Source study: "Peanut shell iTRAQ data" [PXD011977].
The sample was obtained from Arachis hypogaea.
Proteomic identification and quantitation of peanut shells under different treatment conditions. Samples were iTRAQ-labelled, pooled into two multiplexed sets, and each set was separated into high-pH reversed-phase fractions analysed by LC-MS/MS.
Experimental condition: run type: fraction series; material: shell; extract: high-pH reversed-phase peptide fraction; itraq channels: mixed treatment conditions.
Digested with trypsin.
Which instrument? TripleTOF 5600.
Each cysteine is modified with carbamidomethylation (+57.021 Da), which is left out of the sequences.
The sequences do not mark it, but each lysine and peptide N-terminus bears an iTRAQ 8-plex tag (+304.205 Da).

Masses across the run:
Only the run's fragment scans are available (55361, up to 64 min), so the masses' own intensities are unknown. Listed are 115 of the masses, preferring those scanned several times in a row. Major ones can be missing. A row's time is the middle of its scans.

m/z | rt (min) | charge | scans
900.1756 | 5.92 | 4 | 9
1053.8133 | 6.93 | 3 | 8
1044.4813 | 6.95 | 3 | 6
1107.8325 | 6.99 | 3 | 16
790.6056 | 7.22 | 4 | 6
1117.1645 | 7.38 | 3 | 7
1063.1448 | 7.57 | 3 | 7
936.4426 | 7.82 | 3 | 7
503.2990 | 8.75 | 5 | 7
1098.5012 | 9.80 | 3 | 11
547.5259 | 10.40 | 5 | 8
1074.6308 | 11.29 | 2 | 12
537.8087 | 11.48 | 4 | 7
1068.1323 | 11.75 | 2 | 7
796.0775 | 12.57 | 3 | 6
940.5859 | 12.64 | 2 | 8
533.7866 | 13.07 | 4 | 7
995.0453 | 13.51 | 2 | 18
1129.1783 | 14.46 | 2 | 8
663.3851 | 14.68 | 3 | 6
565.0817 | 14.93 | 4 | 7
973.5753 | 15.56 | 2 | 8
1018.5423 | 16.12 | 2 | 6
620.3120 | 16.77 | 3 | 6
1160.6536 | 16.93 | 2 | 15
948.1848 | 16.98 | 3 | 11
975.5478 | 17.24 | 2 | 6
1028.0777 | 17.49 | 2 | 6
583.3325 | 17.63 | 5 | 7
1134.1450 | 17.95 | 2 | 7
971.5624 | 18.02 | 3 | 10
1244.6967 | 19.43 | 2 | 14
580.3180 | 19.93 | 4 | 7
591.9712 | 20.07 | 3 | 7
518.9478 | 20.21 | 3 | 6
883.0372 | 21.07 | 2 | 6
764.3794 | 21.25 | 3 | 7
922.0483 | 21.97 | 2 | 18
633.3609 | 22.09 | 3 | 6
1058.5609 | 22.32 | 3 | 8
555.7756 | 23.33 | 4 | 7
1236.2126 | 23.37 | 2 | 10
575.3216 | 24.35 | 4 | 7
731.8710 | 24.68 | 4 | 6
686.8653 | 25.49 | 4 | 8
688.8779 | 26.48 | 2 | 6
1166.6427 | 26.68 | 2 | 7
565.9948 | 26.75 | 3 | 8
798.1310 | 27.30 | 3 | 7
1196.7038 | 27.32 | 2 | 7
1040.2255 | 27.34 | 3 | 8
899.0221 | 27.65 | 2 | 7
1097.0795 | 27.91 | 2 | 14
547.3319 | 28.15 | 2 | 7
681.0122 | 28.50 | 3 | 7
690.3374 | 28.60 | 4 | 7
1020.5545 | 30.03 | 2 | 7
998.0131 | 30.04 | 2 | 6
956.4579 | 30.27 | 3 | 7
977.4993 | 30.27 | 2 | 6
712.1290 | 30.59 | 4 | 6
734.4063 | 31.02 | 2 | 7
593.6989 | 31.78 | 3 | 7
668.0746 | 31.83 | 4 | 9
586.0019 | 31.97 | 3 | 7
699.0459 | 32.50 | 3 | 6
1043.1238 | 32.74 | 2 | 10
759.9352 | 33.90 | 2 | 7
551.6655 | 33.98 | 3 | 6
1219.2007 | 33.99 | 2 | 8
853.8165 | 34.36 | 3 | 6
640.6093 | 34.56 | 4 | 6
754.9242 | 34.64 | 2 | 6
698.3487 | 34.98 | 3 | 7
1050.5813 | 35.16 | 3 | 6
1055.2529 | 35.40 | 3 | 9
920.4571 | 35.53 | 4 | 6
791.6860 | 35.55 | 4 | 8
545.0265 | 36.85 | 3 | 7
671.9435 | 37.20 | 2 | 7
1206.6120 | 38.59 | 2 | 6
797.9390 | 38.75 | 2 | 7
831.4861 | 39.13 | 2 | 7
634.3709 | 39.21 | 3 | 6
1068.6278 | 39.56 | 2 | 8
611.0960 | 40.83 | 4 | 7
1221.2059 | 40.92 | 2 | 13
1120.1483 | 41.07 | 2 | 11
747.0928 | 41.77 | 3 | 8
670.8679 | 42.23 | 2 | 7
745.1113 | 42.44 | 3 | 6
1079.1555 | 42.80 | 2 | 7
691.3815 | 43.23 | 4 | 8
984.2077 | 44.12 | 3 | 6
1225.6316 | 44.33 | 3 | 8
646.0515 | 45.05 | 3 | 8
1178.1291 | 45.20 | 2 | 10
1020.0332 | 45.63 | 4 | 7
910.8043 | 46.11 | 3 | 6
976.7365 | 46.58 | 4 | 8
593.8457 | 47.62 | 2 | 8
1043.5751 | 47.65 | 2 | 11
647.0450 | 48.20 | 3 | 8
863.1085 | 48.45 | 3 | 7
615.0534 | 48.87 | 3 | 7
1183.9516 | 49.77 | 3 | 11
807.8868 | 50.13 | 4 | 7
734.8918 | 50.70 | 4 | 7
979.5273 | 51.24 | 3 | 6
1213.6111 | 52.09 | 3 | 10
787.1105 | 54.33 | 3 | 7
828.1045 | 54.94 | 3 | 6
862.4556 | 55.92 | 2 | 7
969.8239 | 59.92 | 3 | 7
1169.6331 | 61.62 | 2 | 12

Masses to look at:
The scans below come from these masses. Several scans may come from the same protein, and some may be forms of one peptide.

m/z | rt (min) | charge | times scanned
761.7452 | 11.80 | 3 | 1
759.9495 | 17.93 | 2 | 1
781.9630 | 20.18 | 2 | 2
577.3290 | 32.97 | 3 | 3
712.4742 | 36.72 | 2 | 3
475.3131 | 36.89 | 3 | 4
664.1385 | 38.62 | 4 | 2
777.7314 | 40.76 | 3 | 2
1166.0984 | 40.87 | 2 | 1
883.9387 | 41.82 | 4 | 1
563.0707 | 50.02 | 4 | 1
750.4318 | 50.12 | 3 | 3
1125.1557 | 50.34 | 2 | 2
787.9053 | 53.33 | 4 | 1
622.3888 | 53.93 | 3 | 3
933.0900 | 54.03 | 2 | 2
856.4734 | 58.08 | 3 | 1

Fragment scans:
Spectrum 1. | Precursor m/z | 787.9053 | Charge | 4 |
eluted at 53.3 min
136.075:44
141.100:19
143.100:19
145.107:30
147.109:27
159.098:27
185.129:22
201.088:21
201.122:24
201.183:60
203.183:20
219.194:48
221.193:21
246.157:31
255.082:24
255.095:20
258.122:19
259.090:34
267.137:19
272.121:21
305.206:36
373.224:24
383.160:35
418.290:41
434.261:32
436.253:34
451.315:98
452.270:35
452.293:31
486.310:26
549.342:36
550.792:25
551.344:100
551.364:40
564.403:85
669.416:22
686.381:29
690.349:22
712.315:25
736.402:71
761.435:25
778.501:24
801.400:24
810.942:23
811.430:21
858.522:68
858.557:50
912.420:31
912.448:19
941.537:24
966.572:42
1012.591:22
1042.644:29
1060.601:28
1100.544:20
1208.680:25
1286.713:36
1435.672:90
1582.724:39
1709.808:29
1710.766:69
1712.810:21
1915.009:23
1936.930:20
Peptide call: MIHN(deam)GIEYGDM(ox)QLIAEAYDVLK
Confidence: very likely
Not ruled out: n/a
Assigned peaks: 451.315 is y1, 1435.672 is b10, 564.403 is y2, 1710.766 is b12, 136.075 is imm(Y), 1582.724 is b11, 549.342 is b2, 436.253 is b1, 550.792 is b7^2, 778.501 is y4, 1012.591 is y6, 272.121 is internal AEA, 1936.930 is b14, 912.448 is b13^2

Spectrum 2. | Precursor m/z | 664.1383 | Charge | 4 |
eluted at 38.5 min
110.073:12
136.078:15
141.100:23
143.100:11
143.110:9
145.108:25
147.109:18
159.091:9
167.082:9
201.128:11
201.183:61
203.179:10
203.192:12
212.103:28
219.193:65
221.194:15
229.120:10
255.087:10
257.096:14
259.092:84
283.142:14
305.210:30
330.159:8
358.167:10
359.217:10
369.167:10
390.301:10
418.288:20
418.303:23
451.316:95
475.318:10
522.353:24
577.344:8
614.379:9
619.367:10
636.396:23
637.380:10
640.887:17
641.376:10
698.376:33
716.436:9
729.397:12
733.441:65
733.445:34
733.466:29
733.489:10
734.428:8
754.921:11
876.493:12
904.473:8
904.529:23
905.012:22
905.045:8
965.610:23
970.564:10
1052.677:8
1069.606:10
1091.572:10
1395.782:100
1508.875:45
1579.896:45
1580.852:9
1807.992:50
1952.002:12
Peptide call: IKDSLDDLALDIPNAK
Confidence: near certain
Not ruled out: n/a
Assigned peaks: 1395.782 is b7, 451.316 is y1, 1807.992 is b11, 1579.896 is b9, 1508.875 is b8, 733.445 is y4, 305.210 is cleaved tag, 522.353 is y2, 965.610 is b3, 904.529 is b11^2, 418.303 is b1, 636.396 is y3, 640.887 is b6^2, 619.367 is y3-17, 390.301 is a1, 716.436 is y4-17

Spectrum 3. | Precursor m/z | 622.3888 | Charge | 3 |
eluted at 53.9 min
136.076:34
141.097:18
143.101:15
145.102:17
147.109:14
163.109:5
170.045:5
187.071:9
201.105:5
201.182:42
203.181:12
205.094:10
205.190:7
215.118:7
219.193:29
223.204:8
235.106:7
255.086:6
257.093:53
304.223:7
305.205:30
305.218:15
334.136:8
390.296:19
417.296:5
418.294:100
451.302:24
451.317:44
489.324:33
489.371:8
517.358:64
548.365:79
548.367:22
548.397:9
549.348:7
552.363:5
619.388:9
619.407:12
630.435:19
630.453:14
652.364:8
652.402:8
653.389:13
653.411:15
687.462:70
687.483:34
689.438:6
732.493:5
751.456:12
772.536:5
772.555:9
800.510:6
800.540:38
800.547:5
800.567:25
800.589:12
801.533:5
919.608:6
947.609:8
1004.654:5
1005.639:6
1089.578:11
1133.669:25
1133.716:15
Peptide call: IVLGLFGEIAPK
Confidence: near certain
Not ruled out: n/a
Assigned peaks: 418.294 is b1, 687.462 is b4, 517.358 is b2, 451.317 is y1, 1133.669 is b8, 548.367 is y2, 390.296 is a1, 630.453 is b3, 619.407 is y3, 772.555 is a5, 947.609 is b6, 489.371 is a2, 334.136 is internal FGE, 1004.654 is b7, 800.547 is b5, 732.493 is y4

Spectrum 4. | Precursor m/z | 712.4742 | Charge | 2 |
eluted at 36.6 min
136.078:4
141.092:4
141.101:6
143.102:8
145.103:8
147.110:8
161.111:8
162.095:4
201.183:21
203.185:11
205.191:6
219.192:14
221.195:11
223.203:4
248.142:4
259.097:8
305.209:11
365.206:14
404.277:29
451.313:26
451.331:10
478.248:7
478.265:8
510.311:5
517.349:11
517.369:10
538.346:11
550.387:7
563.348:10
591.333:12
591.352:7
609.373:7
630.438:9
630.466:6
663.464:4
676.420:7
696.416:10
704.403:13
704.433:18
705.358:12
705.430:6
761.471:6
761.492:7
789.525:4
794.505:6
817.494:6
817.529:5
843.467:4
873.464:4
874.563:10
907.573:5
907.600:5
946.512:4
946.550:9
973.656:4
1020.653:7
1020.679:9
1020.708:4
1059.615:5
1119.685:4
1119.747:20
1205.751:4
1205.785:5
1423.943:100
Peptide call: VIIMLVK
Confidence: likely
Not ruled out: n/a
Assigned peaks: 1423.943 is parent, 404.277 is b1, 451.313 is y1, 305.209 is cleaved tag, 517.369 is b2, 874.563 is b5, 630.438 is b3, 1020.679 is y6, 550.387 is y2, 761.492 is b4, 794.505 is y4, 907.600 is y5, 973.656 is b6, 663.464 is y3

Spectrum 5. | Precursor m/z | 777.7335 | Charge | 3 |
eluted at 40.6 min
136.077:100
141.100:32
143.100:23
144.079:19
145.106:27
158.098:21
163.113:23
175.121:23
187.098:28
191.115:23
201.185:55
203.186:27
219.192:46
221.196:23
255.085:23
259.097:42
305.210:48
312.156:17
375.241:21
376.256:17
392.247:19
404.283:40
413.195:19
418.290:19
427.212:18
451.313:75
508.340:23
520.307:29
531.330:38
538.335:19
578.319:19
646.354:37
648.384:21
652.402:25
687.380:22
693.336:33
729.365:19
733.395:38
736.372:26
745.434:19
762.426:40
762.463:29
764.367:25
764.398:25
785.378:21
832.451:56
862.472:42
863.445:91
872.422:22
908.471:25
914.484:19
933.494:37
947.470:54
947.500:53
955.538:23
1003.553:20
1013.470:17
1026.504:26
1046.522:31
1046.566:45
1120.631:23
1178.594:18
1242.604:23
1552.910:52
Peptide call: SWNAVYSTAVDSVDGVVTR selected as M+1
Confidence: likely
Not ruled out: SWN(deam)AVYSTAVDSVDGVVTR (long shot)
Assigned peaks (best match): 136.077 is imm(Y), 832.451 is y8, 947.470 is y9, 1046.566 is y10, 862.472 is b5, 531.330 is y5, 646.354 is y6, 175.121 is y1, 375.241 is y3, 745.434 is y7, 578.319 is b2, 392.247 is b1

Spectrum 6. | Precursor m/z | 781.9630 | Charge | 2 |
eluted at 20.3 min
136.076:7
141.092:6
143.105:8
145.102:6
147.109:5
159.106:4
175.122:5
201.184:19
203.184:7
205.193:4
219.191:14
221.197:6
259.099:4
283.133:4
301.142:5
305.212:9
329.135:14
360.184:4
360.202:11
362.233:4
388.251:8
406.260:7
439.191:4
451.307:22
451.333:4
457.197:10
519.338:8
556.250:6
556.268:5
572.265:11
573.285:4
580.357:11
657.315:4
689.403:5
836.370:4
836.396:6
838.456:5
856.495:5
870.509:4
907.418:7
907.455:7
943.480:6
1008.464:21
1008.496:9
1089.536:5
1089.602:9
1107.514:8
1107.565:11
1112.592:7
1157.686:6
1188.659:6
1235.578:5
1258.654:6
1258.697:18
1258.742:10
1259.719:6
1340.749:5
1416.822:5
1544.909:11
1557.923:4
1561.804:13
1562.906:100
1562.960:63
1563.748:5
Peptide call: TLSTYLEK
Confidence: very likely
Not ruled out: n/a
Assigned peaks: 1562.906 is parent, 451.307 is y1, 580.357 is y2, 305.212 is cleaved tag, 519.338 is b2, 1112.592 is b7, 406.260 is b1, 136.076 is imm(Y), 1157.686 is y7, 689.403 is b4-18, 856.495 is y4

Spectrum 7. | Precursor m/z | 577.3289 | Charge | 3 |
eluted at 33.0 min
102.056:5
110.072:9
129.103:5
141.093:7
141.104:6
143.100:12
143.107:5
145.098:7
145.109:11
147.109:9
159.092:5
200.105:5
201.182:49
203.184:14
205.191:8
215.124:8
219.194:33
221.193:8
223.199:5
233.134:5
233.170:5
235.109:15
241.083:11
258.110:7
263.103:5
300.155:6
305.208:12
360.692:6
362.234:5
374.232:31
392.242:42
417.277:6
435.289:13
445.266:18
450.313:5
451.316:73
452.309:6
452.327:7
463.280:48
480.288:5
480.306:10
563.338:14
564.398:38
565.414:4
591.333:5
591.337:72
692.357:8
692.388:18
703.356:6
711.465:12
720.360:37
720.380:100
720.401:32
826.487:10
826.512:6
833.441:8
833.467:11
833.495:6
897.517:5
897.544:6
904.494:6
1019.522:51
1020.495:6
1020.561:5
Peptide call: SAQELADFLK
Confidence: near certain
Not ruled out: n/a
Assigned peaks: 720.380 is b4, 451.316 is y1, 591.337 is b3, 1019.522 is b7, 463.280 is b2, 392.242 is b1, 564.398 is y2, 692.388 is a4, 445.266 is b2-18, 563.338 is a3, 435.289 is a2, 711.465 is y3, 833.467 is b5, 826.487 is y4, 904.494 is b6, 300.155 is internal LAD, 703.356 is b4-17, 102.056 is imm(E), 897.517 is y5, 263.103 is internal DF

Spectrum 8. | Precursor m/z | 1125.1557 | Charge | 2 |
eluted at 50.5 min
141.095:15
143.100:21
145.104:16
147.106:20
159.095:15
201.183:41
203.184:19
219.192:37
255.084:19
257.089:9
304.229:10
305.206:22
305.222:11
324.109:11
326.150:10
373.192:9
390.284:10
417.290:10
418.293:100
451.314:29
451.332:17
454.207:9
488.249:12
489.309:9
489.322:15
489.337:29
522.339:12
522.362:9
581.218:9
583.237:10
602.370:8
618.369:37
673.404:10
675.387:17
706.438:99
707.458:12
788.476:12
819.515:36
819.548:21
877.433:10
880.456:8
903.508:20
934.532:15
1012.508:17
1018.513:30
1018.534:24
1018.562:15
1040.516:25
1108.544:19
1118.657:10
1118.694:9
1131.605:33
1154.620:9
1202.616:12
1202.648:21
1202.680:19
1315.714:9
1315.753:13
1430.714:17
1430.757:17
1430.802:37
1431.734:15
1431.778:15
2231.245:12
Peptide call: LAEGLDDLALDIPSAK
Confidence: near certain
Not ruled out: n/a
Assigned peaks: 418.293 is b1, 706.438 is y4, 618.369 is b3, 819.515 is y5, 1131.605 is b8, 451.314 is y1, 489.337 is b2, 1018.534 is b7, 1202.648 is b9, 903.508 is b6, 675.387 is b4, 1430.757 is b11, 934.532 is y6, 1315.753 is b10, 788.476 is b5, 1118.657 is y8, 522.362 is y2

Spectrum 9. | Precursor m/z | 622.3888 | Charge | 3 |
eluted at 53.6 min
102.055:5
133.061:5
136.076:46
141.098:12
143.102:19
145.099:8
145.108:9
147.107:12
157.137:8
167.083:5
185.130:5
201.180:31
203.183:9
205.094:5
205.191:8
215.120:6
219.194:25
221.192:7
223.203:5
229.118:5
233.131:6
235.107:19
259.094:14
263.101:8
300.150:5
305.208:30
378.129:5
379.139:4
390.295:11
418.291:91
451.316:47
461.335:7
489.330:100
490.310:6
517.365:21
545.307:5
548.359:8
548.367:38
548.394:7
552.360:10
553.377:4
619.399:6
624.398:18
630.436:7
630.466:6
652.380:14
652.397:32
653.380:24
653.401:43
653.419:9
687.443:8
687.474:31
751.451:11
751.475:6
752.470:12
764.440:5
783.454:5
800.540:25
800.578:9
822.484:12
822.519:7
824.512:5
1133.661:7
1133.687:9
The same precursor as scan 3 and at about the same time. The peaks in common include that scan's b1, b2, b4, b5, b8, y1, y2 and y3.
Peptide call: IVLGLFGEIAPK
Confidence: near certain
Not ruled out: n/a
Assigned peaks: 418.291 is b1, 451.316 is y1, 548.367 is y2, 687.474 is b4, 800.540 is b5, 517.365 is b2, 390.295 is a1, 1133.687 is b8, 630.436 is b3, 619.399 is y3, 102.055 is imm(E)

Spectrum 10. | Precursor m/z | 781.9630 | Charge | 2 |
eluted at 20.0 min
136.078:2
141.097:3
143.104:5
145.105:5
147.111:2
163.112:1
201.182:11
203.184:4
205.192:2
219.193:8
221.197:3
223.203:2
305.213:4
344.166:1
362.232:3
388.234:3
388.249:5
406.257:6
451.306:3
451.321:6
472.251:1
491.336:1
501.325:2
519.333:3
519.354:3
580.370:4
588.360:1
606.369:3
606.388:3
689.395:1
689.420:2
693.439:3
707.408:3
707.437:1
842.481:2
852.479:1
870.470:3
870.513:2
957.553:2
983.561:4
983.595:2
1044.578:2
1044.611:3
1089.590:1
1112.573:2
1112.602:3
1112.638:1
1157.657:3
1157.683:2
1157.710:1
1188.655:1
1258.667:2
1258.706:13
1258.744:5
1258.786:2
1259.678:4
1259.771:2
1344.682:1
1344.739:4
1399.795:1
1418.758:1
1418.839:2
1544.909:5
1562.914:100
Same precursor as scan 6 and at about the same time. The peaks in common include scan 6's b1, b7, y2 and y7.
Peptide call: TLSTYLEK
Confidence: near certain
Not ruled out: n/a
Assigned peaks: 1562.914 is parent, 406.257 is b1, 451.321 is y1, 305.213 is cleaved tag, 983.561 is b6, 580.370 is y2, 870.470 is b5, 1112.602 is b7, 693.439 is y3, 519.354 is b2, 606.369 is b3, 1157.683 is y7, 1044.578 is y6, 136.078 is imm(Y), 689.420 is b4-18, 501.325 is b2-18, 957.553 is y5, 588.360 is b3-18, 852.479 is b5-18, 707.437 is b4

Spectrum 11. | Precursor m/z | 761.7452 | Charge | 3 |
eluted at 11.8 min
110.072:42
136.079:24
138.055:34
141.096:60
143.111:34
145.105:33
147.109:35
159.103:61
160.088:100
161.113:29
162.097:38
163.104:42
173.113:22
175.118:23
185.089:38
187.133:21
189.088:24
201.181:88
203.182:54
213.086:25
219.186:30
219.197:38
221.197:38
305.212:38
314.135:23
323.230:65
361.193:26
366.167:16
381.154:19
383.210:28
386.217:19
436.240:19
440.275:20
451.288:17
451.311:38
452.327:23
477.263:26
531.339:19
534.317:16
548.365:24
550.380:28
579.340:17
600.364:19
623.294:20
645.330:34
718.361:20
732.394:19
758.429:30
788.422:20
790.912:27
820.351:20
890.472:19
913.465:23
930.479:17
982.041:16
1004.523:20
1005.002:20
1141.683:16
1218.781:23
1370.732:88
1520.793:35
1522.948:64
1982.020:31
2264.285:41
Peptide call: unidentified

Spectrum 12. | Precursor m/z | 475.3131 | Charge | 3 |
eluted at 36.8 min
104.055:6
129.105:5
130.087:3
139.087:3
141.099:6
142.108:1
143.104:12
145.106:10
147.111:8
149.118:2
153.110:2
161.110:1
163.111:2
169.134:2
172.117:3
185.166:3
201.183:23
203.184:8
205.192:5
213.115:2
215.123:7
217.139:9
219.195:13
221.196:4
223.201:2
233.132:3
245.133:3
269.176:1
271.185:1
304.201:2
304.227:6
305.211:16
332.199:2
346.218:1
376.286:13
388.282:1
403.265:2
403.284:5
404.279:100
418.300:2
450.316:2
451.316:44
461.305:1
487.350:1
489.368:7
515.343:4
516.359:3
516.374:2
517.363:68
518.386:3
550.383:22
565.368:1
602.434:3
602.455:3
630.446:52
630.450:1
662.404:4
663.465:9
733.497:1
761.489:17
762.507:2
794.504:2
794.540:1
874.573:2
Peptide call: VIIMLVK
Confidence: very likely
Not ruled out: n/a
Assigned peaks: 404.279 is b1, 517.363 is b2, 451.316 is y1, 550.383 is y2, 761.489 is b4, 305.211 is cleaved tag, 376.286 is a1, 663.465 is y3, 489.368 is a2, 104.055 is imm(M), 602.455 is a3, 245.133 is internal IM, 874.573 is b5, 794.504 is y4, 630.450 is b3

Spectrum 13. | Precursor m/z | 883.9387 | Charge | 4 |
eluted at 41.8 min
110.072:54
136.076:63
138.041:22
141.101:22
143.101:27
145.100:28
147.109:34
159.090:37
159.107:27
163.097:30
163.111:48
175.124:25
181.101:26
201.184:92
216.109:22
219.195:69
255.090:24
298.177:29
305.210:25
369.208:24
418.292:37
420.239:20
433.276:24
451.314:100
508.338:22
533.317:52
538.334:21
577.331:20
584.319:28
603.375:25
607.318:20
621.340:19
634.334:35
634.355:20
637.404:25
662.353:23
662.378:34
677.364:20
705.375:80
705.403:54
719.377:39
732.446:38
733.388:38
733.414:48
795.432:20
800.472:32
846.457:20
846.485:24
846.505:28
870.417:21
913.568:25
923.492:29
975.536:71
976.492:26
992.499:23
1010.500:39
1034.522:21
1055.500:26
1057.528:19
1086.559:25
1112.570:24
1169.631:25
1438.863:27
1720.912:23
Peptide call: no reliable match

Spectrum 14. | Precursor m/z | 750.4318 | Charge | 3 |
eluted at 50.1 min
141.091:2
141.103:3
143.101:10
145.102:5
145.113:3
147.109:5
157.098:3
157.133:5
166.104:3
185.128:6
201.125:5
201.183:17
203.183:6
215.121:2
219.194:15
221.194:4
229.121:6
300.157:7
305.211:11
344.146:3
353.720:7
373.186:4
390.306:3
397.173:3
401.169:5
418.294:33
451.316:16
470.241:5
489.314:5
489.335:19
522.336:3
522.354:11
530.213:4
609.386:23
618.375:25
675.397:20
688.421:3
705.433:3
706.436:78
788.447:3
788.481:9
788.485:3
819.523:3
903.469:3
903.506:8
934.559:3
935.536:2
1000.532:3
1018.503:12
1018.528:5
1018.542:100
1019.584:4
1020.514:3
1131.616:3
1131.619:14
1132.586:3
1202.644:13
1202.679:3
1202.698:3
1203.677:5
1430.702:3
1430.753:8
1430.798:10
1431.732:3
Same neutral mass as scan 8, in a different charge state and at about the same time. Shared peaks include that scan's b7, b8, b9, b11, y1, y2, y4 and y5.
Peptide call: LAEGLDDLALDIPSAK
Confidence: near certain
Not ruled out: n/a
Assigned peaks: 1018.542 is b7, 706.436 is y4, 418.294 is b1, 618.375 is b3, 609.386 is y3, 675.397 is b4, 489.335 is b2, 451.316 is y1, 1131.619 is b8, 1202.644 is b9, 522.354 is y2, 305.211 is cleaved tag, 788.481 is b5, 903.506 is b6, 1430.753 is b11, 353.720 is y4^2, 300.157 is internal EGL, 185.128 is internal LA, 157.133 is internal LA-28, 344.146 is internal LDD, 934.559 is y6, 819.523 is y5, 390.306 is a1, 688.421 is y4-18, 1000.532 is b7-18

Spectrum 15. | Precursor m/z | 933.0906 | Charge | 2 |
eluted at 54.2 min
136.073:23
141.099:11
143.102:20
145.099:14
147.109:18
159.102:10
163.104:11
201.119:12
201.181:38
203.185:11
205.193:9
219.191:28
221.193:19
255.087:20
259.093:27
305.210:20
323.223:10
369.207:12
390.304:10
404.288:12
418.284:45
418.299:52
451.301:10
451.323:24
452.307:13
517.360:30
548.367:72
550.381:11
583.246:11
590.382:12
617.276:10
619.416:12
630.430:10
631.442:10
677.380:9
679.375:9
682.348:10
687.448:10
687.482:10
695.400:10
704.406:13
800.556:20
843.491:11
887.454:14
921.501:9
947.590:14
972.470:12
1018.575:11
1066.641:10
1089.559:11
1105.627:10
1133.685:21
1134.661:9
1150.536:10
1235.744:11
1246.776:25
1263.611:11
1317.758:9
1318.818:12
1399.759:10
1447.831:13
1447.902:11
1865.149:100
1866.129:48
Same neutral mass as scan 3, in a different charge state and at about the same time. Shared peaks include scan 3's b1, b2, b5, b8, y1, y2 and y3.
Peptide call: IVLGLFGEIAPK
Confidence: near certain
Not ruled out: n/a
Assigned peaks: 548.367 is y2, 418.299 is b1, 517.360 is b2, 1246.776 is b9, 451.323 is y1, 1133.685 is b8, 800.556 is b5, 619.416 is y3, 1235.744 is y9, 1447.902 is y11, 687.482 is b4, 390.304 is a1

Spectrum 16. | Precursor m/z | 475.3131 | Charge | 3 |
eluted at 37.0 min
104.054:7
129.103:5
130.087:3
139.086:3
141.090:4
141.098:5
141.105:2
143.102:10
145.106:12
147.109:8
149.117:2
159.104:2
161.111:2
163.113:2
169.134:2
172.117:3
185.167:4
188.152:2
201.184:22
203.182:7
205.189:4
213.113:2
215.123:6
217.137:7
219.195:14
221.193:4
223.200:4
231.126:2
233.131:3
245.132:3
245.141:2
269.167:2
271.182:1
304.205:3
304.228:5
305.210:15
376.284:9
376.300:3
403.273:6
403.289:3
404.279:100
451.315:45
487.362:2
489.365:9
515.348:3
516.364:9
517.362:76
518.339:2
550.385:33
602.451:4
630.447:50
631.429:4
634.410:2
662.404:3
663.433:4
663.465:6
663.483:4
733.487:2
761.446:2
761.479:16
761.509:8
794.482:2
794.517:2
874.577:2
Same precursor as scan 12 and at about the same time. Recurring here: scan 12's b2, b3, b4, b5, y1, y2, y3 and y4.
Peptide call: VIIMLVK
Confidence: very likely
Not ruled out: n/a
Assigned peaks: 404.279 is b1, 517.362 is b2, 630.447 is b3, 451.315 is y1, 550.385 is y2, 761.479 is b4, 305.210 is cleaved tag, 376.284 is a1, 489.365 is a2, 217.137 is internal IM-28, 104.054 is imm(M), 663.465 is y3, 602.451 is a3, 245.132 is internal IM, 794.517 is y4, 733.487 is a4, 874.577 is b5

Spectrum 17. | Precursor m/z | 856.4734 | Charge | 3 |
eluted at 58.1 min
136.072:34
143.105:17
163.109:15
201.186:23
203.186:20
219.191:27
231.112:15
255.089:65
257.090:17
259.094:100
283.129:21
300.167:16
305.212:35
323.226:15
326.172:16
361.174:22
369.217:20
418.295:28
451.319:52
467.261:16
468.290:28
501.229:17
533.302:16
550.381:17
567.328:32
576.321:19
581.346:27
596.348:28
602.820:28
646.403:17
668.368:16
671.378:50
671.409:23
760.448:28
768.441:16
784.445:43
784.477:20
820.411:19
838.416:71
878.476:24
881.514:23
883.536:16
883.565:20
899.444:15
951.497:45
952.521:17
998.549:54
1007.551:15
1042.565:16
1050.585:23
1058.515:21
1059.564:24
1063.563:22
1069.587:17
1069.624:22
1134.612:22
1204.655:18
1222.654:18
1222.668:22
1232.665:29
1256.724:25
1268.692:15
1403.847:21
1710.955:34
Peptide call: EM(ox)ASVLLSALYADVISPAQIR
Confidence: very likely
Not ruled out: n/a
Assigned peaks: 838.416 is b5, 998.549 is y9, 671.378 is y6, 951.497 is b6, 305.212 is cleaved tag, 136.072 is imm(Y), 567.328 is y5-17, 1232.665 is y11, 1222.668 is b9, 784.477 is y7, 820.411 is b5-18, 1204.655 is b9-18, 1069.587 is y10, 883.536 is y8

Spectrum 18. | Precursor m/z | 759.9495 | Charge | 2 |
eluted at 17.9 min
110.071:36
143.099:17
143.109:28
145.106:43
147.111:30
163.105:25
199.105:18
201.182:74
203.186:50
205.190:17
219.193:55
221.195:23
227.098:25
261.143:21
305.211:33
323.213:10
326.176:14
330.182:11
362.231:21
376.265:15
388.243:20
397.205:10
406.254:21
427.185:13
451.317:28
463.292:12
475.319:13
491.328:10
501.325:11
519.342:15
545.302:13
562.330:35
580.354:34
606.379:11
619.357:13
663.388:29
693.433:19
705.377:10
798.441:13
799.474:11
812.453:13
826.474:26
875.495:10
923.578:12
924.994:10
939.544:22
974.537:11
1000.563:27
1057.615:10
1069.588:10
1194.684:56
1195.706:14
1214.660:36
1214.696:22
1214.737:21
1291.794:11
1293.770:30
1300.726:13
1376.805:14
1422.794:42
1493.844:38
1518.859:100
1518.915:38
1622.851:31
Peptide call: TLSGYLEK
Confidence: very likely
Not ruled out: n/a
Assigned peaks: 580.354 is y2, 305.211 is cleaved tag, 663.388 is b4, 451.317 is y1, 1000.563 is y6, 826.474 is b5, 939.544 is b6, 406.254 is b1, 693.433 is y3, 519.342 is b2, 501.325 is b2-18, 606.379 is b3

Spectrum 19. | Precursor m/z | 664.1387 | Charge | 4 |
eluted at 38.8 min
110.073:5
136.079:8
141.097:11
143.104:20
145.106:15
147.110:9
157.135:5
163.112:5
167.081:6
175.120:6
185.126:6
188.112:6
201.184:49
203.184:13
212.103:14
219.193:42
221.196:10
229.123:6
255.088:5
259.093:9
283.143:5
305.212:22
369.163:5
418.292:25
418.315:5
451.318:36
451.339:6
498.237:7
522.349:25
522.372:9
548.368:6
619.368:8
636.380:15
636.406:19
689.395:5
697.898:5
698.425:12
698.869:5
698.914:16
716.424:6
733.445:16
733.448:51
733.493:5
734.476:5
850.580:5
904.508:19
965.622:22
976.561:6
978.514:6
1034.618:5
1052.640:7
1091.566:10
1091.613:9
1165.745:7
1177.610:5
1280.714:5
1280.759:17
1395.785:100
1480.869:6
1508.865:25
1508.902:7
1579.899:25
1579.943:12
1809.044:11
Same precursor as scan 2 and at about the same time. The peaks in common include scan 2's b7, b8, b9, b11^2, y1, y2, y3 and y4.
Peptide call: IKDSLDDLALDIPNAK
Confidence: near certain
Not ruled out: n/a
Assigned peaks: 1395.785 is b7, 733.448 is y4, 451.318 is y1, 418.292 is b1, 1508.865 is b8, 1579.899 is b9, 522.349 is y2, 305.212 is cleaved tag, 965.622 is b3, 904.508 is b11^2, 636.406 is y3, 1280.759 is b6, 212.103 is internal PN, 619.368 is y3-17, 1165.745 is b5, 1052.640 is b4, 716.424 is y4-17, 185.126 is internal LA, 1480.869 is a8, 689.395 is b7-18^2, 1034.618 is b4-18, 850.580 is b2

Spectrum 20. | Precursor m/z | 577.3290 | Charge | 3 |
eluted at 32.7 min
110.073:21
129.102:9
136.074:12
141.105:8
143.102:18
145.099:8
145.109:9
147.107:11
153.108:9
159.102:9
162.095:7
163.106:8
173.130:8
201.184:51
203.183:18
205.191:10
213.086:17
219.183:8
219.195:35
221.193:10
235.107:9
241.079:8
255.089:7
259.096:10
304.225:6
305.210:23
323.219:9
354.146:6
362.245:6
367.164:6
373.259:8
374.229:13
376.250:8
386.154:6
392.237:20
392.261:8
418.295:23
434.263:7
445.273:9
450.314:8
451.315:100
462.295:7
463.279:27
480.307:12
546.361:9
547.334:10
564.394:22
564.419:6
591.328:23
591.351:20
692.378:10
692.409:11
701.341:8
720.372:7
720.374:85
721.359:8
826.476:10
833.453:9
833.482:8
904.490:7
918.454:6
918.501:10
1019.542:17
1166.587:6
Same precursor as scan 7 and at about the same time. The peaks in common include that scan's b3, b4, b5, b6, b7, y1, y2 and y4.
Peptide call: SAQELADFLK
Confidence: near certain
Not ruled out: n/a
Assigned peaks: 451.315 is y1, 720.374 is b4, 463.279 is b2, 305.210 is cleaved tag, 564.394 is y2, 392.237 is b1, 591.351 is b3, 1019.542 is b7, 692.378 is a4, 826.476 is y4, 833.453 is b5, 445.273 is b2-18, 904.490 is b6, 1166.587 is b8

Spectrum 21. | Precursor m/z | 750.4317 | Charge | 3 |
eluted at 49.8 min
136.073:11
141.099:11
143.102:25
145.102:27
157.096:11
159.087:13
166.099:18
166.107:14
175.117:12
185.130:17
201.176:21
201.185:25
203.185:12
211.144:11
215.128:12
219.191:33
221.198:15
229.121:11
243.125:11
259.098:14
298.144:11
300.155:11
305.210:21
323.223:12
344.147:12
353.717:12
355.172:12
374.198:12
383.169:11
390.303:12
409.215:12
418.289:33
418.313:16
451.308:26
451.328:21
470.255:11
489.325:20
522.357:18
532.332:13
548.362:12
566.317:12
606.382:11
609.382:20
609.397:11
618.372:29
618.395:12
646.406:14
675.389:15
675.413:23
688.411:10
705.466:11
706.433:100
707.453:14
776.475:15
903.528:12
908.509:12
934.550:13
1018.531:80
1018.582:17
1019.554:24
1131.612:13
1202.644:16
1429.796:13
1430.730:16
The same precursor as scan 14 and at about the same time. Recurring here: that scan's b9, b11, y1, y2, y3, y4, y4^2 and y6.
Peptide call: LAEGLDDLALDIPSAK
Confidence: near certain
Not ruled out: n/a
Assigned peaks: 706.433 is y4, 1018.531 is b7, 418.289 is b1, 618.372 is b3, 451.308 is y1, 305.210 is cleaved tag, 609.382 is y3, 489.325 is b2, 522.357 is y2, 1202.644 is b9, 1430.730 is b11, 675.389 is b4, 1131.612 is b8, 934.550 is y6, 390.303 is a1, 353.717 is y4^2, 300.155 is internal EGL, 688.411 is y4-18

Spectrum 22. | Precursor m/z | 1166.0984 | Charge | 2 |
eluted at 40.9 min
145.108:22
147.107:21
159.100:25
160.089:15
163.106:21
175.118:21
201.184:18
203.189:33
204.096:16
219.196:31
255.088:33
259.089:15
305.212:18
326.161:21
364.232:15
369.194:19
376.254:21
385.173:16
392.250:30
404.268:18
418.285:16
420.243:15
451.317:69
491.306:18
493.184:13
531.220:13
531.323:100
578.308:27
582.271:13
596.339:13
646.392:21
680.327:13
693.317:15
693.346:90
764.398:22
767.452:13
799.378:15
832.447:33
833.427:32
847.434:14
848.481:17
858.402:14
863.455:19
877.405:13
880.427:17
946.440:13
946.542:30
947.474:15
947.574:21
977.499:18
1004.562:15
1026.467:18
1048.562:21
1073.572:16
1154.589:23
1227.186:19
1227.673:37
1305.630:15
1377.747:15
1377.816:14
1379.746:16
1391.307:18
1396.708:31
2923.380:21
Peptide call: SWN(deam)AVYSTAVDSVDGVVTR
Confidence: very likely
Not ruled out: n/a
Assigned peaks: 531.323 is y5, 693.346 is b3, 832.447 is y8, 175.118 is y1, 863.455 is b5, 305.212 is cleaved tag, 947.474 is y9

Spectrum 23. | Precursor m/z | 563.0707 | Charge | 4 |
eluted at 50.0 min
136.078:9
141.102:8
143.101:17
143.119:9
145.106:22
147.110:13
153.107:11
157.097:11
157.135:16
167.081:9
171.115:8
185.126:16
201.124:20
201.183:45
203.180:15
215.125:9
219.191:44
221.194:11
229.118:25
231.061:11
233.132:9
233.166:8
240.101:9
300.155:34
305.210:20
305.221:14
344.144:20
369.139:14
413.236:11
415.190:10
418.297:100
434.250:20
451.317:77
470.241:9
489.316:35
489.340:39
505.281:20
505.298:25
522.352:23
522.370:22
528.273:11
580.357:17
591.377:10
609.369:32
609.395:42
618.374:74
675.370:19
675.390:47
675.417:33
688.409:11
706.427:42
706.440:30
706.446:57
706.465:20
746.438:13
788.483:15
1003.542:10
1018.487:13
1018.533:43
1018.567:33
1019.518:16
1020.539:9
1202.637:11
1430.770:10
The same neutral mass as scan 21, in a different charge state and at about the same time. Recurring here: that scan's b3, b4, b7, b9, y1, y2, y3 and y4.
Peptide call: LAEGLDDLALDIPSAK
Confidence: near certain
Not ruled out: n/a
Assigned peaks: 418.297 is b1, 451.317 is y1, 618.374 is b3, 675.390 is b4, 1018.533 is b7, 609.395 is y3, 489.340 is b2, 300.155 is internal EGL, 706.440 is y4, 522.352 is y2, 344.144 is internal LDD, 305.210 is cleaved tag, 788.483 is b5, 1202.637 is b9, 413.236 is internal DLAL, 591.377 is y3-18, 1430.770 is b11

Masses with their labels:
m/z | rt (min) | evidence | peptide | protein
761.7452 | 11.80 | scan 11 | unknown | -
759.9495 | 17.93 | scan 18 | TLSGYLEK | 6-phosphogluconate dehydrogenase, decarboxylating (A0A445B2A8)
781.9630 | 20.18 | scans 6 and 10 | TLSTYLEK | a variant or close relative of 6-phosphogluconate dehydrogenase, decarboxylating (A0A445B2A8)
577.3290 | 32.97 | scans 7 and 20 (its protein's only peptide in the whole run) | SAQELADFLK | AB hydrolase-1 domain-containing protein (A0A444ZMU5) (rests on one peptide)
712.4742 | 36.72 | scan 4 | VIIMLVK (uncertain) | 6-phosphogluconate dehydrogenase, decarboxylating (A0A445B2A8), if the peptide is right
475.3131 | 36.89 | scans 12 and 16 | VIIMLVK | 6-phosphogluconate dehydrogenase, decarboxylating (A0A445B2A8)
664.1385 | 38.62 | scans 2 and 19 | IKDSLDDLALDIPNAK | MI domain-containing protein (A0A445ATC1)
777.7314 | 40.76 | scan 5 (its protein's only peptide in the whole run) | SWNAVYSTAVDSVDGVVTR selected as M+1 (uncertain) | Dipeptidylpeptidase IV N-terminal domain-containing protein (A0A445ECF9) (rests on one peptide)
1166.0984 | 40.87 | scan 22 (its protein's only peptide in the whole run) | SWN(deam)AVYSTAVDSVDGVVTR | Dipeptidylpeptidase IV N-terminal domain-containing protein (A0A445ECF9) (rests on one peptide)
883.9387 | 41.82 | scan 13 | unknown | -
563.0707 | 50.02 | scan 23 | LAEGLDDLALDIPSAK | MI domain-containing protein (A0A445ATC1)
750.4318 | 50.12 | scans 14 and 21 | LAEGLDDLALDIPSAK | MI domain-containing protein (A0A445ATC1)
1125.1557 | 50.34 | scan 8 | LAEGLDDLALDIPSAK | MI domain-containing protein (A0A445ATC1)
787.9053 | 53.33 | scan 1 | MIHN(deam)GIEYGDM(ox)QLIAEAYDVLK | 6-phosphogluconate dehydrogenase, decarboxylating (A0A445B2A8)
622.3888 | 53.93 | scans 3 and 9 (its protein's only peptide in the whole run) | IVLGLFGEIAPK | peptidylprolyl isomerase (A0A444YJ22) (rests on one peptide)
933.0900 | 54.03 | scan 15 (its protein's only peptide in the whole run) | IVLGLFGEIAPK | peptidylprolyl isomerase (A0A444YJ22) (rests on one peptide)
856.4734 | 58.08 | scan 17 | EM(ox)ASVLLSALYADVISPAQIR | MI domain-containing protein (A0A445ATC1)

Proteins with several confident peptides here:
- Scans 1, 6, 10, 12, 16 and 18: 4 peptides of 6-phosphogluconate dehydrogenase, decarboxylating (Ahy_A10g047332, A0A445B2A8) or of its close relatives. Scan 4 may belong here too.
- Scans 2, 8, 14, 17, 19, 21 and 23: 3 peptides of MI domain-containing protein (Ahy_B01g054119, A0A445ATC1). These scans cover residues 178-198, 368-383 and 663-678 of its 954 residues.